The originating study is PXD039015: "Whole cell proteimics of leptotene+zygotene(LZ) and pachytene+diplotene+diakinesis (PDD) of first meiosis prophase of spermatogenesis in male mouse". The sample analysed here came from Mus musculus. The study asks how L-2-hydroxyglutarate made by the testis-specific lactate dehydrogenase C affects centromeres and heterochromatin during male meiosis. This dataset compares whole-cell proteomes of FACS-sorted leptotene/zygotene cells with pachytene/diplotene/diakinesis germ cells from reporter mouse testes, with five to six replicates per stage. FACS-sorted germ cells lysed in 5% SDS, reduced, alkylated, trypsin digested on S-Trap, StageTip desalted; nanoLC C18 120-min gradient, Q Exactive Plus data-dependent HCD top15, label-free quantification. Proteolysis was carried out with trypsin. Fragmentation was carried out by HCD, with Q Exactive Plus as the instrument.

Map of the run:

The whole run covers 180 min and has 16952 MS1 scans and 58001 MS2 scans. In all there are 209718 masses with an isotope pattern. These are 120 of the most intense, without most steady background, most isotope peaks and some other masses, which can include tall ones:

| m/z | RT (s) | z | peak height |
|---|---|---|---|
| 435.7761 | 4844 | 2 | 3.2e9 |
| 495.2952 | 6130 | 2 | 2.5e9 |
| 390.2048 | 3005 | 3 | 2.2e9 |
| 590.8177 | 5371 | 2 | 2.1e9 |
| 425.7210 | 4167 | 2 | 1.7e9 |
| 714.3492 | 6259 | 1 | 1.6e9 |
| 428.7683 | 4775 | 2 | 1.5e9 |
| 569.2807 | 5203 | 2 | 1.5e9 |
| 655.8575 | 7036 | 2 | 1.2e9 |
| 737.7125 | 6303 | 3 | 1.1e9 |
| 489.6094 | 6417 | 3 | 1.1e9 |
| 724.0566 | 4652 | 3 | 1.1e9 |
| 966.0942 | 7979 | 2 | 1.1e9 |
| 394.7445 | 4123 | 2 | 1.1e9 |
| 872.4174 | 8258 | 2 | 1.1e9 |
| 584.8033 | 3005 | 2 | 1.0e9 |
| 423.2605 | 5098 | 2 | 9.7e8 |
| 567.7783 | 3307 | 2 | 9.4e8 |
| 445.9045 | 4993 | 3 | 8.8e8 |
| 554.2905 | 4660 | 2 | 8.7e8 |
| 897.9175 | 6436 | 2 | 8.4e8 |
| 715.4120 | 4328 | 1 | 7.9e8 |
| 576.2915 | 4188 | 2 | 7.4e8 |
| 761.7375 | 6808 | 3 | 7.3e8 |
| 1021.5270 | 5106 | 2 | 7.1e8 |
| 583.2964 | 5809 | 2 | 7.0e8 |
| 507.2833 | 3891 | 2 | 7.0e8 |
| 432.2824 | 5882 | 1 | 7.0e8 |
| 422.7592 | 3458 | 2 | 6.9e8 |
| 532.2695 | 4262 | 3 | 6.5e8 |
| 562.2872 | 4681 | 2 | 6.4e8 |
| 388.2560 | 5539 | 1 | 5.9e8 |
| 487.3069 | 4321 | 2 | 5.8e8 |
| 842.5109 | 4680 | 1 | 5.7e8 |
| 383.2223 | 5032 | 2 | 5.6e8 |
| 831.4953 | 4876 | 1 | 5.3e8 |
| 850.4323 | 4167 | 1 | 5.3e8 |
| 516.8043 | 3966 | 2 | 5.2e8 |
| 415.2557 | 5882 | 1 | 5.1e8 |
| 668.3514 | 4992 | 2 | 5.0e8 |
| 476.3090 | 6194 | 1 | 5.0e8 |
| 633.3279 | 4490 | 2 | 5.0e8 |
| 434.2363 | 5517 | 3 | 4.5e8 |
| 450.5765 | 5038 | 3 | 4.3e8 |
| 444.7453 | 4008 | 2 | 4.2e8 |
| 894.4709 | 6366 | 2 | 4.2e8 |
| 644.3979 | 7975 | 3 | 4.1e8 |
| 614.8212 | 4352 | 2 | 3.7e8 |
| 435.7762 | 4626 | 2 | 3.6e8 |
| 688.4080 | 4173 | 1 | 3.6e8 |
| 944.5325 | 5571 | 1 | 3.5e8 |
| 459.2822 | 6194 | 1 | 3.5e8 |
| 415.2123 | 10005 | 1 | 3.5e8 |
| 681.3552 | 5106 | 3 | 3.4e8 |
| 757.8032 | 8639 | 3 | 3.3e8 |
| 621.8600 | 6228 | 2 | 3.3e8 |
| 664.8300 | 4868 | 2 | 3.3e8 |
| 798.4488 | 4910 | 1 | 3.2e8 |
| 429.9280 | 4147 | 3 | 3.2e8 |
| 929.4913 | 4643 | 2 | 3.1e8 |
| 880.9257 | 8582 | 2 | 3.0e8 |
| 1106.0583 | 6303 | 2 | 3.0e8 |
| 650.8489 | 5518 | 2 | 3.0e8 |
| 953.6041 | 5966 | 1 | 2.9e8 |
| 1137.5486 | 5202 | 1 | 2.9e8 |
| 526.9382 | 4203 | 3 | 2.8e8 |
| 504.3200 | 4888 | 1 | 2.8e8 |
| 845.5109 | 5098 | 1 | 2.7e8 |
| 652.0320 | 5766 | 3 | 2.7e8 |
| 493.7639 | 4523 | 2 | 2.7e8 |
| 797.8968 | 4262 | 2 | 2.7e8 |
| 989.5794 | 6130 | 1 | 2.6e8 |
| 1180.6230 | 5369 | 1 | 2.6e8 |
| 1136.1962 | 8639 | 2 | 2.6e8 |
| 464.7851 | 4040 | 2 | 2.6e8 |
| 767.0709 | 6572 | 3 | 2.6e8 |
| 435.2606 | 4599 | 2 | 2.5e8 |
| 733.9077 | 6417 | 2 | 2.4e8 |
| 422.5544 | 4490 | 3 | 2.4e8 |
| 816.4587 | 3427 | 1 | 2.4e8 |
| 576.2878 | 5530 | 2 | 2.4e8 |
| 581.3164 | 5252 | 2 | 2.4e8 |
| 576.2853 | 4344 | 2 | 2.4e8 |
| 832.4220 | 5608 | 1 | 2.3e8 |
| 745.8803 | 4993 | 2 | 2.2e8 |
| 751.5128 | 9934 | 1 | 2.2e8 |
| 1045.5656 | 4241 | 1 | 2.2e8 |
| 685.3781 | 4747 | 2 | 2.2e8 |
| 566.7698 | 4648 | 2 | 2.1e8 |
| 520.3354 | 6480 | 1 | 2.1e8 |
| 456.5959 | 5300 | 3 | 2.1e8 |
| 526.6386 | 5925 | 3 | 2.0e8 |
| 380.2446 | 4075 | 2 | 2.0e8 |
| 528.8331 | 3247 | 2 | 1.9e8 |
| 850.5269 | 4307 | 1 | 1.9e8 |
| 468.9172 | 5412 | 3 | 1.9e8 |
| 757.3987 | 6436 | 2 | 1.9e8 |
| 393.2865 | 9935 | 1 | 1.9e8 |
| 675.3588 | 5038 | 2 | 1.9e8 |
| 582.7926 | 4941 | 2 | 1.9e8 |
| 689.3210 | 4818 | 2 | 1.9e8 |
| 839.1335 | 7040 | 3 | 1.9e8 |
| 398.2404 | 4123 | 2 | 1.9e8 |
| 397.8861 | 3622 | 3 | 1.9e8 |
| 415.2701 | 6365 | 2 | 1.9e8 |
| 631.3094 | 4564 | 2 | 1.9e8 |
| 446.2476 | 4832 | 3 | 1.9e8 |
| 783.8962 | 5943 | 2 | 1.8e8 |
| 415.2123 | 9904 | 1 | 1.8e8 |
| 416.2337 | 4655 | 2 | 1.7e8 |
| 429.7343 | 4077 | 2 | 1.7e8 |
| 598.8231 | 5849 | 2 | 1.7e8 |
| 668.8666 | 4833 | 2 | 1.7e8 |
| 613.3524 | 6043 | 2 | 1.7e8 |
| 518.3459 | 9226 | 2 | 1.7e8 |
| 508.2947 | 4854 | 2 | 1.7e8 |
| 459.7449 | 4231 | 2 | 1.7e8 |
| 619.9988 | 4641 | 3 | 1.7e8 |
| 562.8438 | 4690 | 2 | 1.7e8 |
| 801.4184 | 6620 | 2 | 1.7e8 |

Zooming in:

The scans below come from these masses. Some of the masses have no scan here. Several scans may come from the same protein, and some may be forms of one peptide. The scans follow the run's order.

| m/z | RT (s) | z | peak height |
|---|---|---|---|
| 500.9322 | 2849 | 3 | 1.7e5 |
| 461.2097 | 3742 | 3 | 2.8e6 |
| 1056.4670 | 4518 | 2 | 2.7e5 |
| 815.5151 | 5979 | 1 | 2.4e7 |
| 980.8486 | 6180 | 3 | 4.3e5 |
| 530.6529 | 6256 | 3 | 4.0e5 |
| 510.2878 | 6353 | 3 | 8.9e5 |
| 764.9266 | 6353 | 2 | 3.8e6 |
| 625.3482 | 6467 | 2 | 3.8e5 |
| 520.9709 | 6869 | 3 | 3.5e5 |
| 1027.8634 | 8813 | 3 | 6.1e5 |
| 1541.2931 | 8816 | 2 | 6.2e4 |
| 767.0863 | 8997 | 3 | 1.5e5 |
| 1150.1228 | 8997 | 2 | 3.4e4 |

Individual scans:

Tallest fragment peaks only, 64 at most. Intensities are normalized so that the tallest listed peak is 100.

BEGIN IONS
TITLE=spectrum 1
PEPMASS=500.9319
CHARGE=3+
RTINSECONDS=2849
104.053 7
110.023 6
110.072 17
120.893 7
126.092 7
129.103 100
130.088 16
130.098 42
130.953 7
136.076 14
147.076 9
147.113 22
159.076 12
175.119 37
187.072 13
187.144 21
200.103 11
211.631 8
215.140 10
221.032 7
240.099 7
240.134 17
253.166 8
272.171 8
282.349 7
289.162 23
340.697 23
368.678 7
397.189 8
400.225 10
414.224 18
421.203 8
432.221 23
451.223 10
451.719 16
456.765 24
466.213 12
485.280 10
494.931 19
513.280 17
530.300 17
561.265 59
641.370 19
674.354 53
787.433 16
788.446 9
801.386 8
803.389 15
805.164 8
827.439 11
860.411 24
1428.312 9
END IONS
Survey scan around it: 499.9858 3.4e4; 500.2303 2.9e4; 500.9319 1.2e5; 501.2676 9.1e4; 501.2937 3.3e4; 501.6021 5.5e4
Possible peptides:
  IRNEKGEIEQER (99%)
Source protein: Plasma membrane calcium-transporting ATPase 1 (Atp2b1, G5E829) (or a close relative)
Ion assignments: y1 (175.119), y3 (432.221), y4 (561.265), y5 (674.354), y6 (803.389), y7 (860.411), b4 (513.280), b5 (641.370), b7 (827.439), b7^2+ (414.224), b2-NH3 (253.166), b6-H2O^2+ (340.697), prec-H2O^3+ (494.931)

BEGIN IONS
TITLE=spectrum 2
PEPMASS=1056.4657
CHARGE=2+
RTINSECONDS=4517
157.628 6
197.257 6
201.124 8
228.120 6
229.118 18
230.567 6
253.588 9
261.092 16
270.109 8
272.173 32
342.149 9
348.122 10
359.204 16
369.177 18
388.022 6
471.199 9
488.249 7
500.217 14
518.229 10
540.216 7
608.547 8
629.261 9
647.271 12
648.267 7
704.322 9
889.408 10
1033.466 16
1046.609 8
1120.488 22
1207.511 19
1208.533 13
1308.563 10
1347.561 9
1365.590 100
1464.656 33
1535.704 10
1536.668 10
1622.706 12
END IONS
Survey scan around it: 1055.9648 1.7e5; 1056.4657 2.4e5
Possible peptides:
  EVMESAVGTSSGSGQSEESPR isolated at M+1 (99%)
Source protein: F-box only protein 28 (Fbxo28, Q8BIG4)
Ion assignments: y2 (272.173), y3 (359.204), y4 (488.249), y6 (704.322), y8 (889.408), y10 (1033.466), y11 (1120.488), y12 (1207.511), y13 (1308.563), y14 (1365.590), y15 (1464.656), y16 (1535.704), y17 (1622.706), b2 (229.118), b6 (647.271), y14-H2O (1347.561), b3-H2O (342.149), b4-H2O (471.199), b6-H2O (629.261), a2 (201.124), internal-ME (261.092), internal-MES (348.122)

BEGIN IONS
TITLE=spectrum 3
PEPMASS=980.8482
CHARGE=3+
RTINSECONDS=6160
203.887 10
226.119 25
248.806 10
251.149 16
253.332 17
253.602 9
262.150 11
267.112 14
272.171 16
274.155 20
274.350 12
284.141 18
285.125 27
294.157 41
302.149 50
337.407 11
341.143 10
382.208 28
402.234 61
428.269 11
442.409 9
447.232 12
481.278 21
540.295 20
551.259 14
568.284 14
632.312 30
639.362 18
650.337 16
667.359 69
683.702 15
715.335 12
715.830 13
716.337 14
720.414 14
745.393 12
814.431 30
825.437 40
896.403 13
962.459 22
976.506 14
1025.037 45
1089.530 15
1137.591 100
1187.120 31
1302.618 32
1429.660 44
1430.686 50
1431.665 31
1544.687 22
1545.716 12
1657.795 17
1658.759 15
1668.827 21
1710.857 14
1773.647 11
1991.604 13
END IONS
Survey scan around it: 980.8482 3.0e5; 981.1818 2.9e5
Possible peptides:
  WPQGVVPQPPPSTPATTEITTTPERPR (90%)
Source protein: Multifunctional protein CAD (Cad, B2RQC6)
Ion assignments: y2 (272.171), y3 (428.269), y18^2+ (976.506), y19^2+ (1025.037), y21^2+ (1137.591), y22^2+ (1187.120), b2 (284.141), b5 (568.284), b6 (667.359), y4-NH3 (540.295), b5-NH3 (551.259), b6-NH3 (650.337), a6 (639.362), internal-PQGV (382.208), internal-PQGVV (481.278)

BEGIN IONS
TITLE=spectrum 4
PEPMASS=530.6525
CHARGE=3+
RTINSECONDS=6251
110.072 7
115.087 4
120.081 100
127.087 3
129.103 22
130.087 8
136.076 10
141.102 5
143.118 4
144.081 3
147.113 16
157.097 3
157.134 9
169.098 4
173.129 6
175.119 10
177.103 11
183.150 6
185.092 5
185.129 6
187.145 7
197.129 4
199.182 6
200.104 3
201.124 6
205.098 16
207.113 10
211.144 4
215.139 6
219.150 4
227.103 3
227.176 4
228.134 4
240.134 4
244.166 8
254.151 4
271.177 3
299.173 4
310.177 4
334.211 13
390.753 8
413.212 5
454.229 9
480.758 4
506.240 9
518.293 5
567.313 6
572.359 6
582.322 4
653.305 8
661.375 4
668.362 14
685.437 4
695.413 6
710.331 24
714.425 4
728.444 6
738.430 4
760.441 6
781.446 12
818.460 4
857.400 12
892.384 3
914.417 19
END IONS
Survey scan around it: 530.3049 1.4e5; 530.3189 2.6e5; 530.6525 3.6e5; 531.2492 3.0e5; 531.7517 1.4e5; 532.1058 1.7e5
Possible peptides:
  IPEKNILLTIGSYK isolated at M+1 (99%)
Source protein: Multifunctional protein CAD (Cad, B2RQC6)
Ion assignments: y1 (147.113), y2 (310.177), y4 (454.229), y5 (567.313), y6 (668.362), y7 (781.446), y13^2+ (738.430), b2 (211.144), b5 (582.322), b6 (695.413), y1-H2O (129.103), y1-NH3 (130.087), a2 (183.150), Y immonium (136.076)

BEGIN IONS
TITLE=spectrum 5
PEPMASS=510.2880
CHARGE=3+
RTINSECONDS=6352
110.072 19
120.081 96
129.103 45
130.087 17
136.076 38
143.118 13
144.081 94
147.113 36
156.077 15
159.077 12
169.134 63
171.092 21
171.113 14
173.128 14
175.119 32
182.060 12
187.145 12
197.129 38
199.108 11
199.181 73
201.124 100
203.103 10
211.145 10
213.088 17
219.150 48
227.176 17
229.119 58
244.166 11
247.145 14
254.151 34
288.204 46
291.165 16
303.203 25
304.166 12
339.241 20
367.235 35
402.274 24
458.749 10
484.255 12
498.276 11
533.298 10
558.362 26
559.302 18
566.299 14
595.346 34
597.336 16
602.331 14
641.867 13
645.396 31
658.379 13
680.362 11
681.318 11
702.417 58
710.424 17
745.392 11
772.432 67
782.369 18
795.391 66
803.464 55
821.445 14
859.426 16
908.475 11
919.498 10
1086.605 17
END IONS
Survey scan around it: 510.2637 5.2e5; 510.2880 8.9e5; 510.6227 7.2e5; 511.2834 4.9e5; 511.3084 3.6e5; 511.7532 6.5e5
Possible peptides:
  VEPVGLMTGSGVVGVK (99%)
Source protein: Multifunctional protein CAD (Cad, B2RQC6)
Ion assignments: y1 (147.113), y3 (303.203), y4 (402.274), y6 (558.362), y7 (645.396), y8 (702.417), y9 (803.464), b2 (229.119), b6 (595.346), y1-H2O (129.103), y1-NH3 (130.087), y10-H2O^2+ (458.749), y12-H2O (1086.605), y14-H2O^2+ (641.867), a2 (201.124), internal-PVG (254.151), internal-PVGL (367.235), internal-PVGLM (498.276)

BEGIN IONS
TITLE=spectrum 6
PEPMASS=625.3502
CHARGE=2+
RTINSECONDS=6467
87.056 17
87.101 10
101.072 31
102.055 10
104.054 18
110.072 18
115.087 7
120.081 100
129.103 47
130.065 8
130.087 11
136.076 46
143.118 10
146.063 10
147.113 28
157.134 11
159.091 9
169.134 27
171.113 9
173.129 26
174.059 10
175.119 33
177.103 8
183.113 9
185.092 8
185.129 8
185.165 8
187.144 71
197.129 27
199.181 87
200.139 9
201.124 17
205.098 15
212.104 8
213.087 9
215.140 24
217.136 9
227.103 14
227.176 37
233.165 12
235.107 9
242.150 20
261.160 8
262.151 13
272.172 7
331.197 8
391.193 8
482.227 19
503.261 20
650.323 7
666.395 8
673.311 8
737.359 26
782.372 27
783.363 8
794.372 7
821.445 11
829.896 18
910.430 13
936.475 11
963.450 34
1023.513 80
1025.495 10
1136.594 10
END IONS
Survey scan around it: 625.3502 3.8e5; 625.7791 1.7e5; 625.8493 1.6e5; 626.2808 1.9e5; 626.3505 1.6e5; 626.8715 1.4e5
Possible peptides:
  LILQYLDSER (90%)
Source protein: DNA repair protein RAD51 homolog 2 (Rad51b, O35719)
Ion assignments: y1 (175.119), y3 (391.193), y6 (782.372), y7 (910.430), y8 (1023.513), y9 (1136.594), b2 (227.176), a2 (199.181), Q immonium (101.072), E immonium (102.055), Y immonium (136.076)

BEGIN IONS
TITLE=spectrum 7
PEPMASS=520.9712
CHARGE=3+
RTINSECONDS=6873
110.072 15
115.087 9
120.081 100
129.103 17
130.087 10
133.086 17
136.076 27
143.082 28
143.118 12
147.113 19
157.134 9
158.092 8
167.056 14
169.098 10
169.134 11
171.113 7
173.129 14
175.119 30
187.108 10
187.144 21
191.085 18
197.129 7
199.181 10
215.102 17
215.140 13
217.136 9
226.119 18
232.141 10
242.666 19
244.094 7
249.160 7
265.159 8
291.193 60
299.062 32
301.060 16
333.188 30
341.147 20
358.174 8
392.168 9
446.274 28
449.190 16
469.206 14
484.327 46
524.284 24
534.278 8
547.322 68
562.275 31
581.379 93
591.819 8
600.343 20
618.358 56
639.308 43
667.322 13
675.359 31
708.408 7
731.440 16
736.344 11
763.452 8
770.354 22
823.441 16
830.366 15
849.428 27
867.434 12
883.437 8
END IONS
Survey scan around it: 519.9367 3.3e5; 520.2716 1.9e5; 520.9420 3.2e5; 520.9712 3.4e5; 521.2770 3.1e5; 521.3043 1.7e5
Possible peptides:
  IPHDFGLSIPPVIR (90%)
Source protein: Poly [ADP-ribose] polymerase 2 (Parp2, O88554)
Ion assignments: y1 (175.119), y4 (484.327), y4^2+ (242.666), y5 (581.379), y5^2+ (291.193), b6 (667.322), b8 (867.434), y1-NH3 (158.092), b8-H2O (849.428), H immonium (110.072), F immonium (120.081)
Another precursor seems to contribute: VDFPQDQLATLTGR, charge 3, m/z 520.94; its peaks: b2 (215.102), y2 (232.141), y3 (333.188), y4 (446.274), y5 (547.322), y6 (618.358), y7 (731.440), b7 (830.366)

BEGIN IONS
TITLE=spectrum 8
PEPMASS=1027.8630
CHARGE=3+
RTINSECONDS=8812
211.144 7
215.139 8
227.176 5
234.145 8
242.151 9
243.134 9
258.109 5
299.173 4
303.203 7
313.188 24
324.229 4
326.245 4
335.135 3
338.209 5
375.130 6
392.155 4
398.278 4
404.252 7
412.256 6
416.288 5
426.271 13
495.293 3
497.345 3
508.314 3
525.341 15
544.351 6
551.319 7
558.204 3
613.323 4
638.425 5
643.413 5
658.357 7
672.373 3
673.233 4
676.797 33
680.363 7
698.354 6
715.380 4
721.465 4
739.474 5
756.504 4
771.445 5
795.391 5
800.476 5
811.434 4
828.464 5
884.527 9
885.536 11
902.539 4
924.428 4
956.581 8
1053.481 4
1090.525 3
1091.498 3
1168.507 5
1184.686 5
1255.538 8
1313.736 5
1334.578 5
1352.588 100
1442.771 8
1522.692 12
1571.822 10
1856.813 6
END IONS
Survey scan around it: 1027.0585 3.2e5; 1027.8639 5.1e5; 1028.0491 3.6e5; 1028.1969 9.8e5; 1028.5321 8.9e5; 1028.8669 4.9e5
Possible peptides:
  AQILVLTYPLIGNYGIPSDEEDEFGLSK (99%)
Source protein: Multifunctional protein CAD (Cad, B2RQC6)
Ion assignments: y2 (234.145), y4 (404.252), y5 (551.319), y6 (680.363), y7 (795.391), y8 (924.428), y9 (1053.481), y10 (1168.507), y11 (1255.538), y12 (1352.588), y12^2+ (676.797), y14 (1522.692), y17 (1856.813), y20^2+ (1090.525), b3 (313.188), b4 (426.271), b5 (525.341), b6 (638.425), b7 (739.474), b8 (902.539), y12-H2O (1334.578), b5-NH3 (508.314), b7-H2O (721.465), b8-H2O (884.527), a4 (398.278), a5 (497.345), internal-PL (211.144), internal-LT (215.139), internal-IL (227.176), internal-QI (242.151), internal-PLI (324.229), internal-ILV (326.245), internal-GNY (335.135), internal-GNYG (392.155), internal-PLIGN (495.293), internal-PSDEE (558.204), internal-PLIGNY (658.357), internal-PSDEED (673.233)

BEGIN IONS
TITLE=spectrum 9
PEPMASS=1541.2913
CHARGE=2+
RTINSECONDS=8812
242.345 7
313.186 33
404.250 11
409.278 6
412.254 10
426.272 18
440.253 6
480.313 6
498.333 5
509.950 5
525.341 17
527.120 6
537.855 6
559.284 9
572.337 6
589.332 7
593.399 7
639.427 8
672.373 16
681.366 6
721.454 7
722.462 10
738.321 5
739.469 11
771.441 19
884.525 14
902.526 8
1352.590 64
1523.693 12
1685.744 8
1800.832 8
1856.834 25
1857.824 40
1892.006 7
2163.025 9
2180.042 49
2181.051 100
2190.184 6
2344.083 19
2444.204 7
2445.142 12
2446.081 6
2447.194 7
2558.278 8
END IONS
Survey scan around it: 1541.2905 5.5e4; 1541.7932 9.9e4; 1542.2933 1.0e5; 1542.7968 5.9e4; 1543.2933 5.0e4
The same neutral mass as scan 8, in a different charge state and at about the same time. Shared peaks include that scan's b3, b4, b5, b7, b8, y4, y12 and y17.
Possible peptides:
  AQILVLTYPLIGNYGIPSDEEDEFGLSK (90%)
Source protein: Multifunctional protein CAD (Cad, B2RQC6)
Ion assignments: y4 (404.250), y12 (1352.590), y15 (1685.744), y17 (1856.834), y20 (2180.042), b3 (313.186), b4 (426.272), b5 (525.341), b7 (739.469), b8 (902.526), y20-NH3 (2163.025), b7-H2O (721.454), b8-H2O (884.525), y17 iso1 (1857.824), y20 iso1 (2181.051)

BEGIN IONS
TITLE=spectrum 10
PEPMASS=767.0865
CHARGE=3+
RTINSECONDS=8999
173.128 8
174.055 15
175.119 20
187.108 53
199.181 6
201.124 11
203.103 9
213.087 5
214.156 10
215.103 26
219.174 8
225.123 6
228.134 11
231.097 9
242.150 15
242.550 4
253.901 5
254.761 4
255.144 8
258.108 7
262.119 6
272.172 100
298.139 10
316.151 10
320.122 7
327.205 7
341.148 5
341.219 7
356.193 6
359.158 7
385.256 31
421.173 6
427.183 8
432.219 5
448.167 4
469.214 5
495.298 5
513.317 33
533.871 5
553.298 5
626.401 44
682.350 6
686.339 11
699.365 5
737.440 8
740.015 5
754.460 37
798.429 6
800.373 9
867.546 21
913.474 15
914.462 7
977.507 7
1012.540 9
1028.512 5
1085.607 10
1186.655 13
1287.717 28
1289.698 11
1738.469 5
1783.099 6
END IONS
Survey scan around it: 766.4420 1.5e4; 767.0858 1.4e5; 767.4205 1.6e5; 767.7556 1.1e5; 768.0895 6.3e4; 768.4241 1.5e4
Possible peptides:
  DVTEQLNLVTTW(diox)LQLQIPR (90%)
Source protein: Proteasome activator complex subunit 1 (Psme1, P97371)
Ion assignments: y1 (175.119), y2 (272.172), y3 (385.256), y4 (513.317), y5 (626.401), y6 (754.460), y7 (867.546), y8 (1085.607), y9 (1186.655), y10 (1287.717), b2 (215.103), b3 (316.151), b6 (686.339), b7 (800.373), b8 (913.474), b9 (1012.540), y2-NH3 (255.144), y6-NH3 (737.440), b3-H2O (298.139), b4-H2O (427.183), a2 (187.108), internal-VT-CO (173.128), internal-VT (201.124), internal-TT (203.103), internal-TE-H2O (213.087), internal-QL-CO (214.156), internal-LN (228.134), internal-TE (231.097), internal-QL (242.150), internal-EQ (258.108), internal-TW(diox) (320.122), internal-NLV (327.205), internal-TEQ-H2O (341.148), internal-LNL (341.219), internal-QLN (356.193), internal-TEQ (359.158), internal-TTW(diox) (421.173)

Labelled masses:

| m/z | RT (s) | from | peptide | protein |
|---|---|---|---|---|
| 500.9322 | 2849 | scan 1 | IRNEKGEIEQER | Atp2b1 (or a close relative) |
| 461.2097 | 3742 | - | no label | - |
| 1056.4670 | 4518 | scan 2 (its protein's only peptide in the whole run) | EVMESAVGTSSGSGQSEESPR isolated at M+1 | Fbxo28 (rests on one peptide) |
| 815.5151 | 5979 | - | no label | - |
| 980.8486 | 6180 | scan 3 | WPQGVVPQPPPSTPATTEITTTPERPR | Cad |
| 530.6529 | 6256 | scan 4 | IPEKNILLTIGSYK isolated at M+1 | Cad |
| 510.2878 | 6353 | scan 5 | VEPVGLMTGSGVVGVK | Cad |
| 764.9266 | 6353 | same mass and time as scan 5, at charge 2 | VEPVGLMTGSGVVGVK | Cad |
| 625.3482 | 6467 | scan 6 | LILQYLDSER | Rad51b |
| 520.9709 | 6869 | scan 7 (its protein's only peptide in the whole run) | IPHDFGLSIPPVIR | Parp2 (rests on one peptide) |
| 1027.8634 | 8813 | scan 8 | AQILVLTYPLIGNYGIPSDEEDEFGLSK | Cad |
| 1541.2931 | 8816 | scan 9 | AQILVLTYPLIGNYGIPSDEEDEFGLSK | Cad |
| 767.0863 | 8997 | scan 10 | DVTEQLNLVTTW(diox)LQLQIPR | Psme1 |
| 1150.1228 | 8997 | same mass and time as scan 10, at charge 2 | DVTEQLNLVTTW(diox)LQLQIPR | Psme1 |

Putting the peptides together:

- Scans 3, 4, 5, 8 and 9: 4 peptides of Multifunctional protein CAD (Cad, B2RQC6). These scans cover residues 47-74, 1247-1262, 1310-1323 and 1812-1838 of its 2225 residues.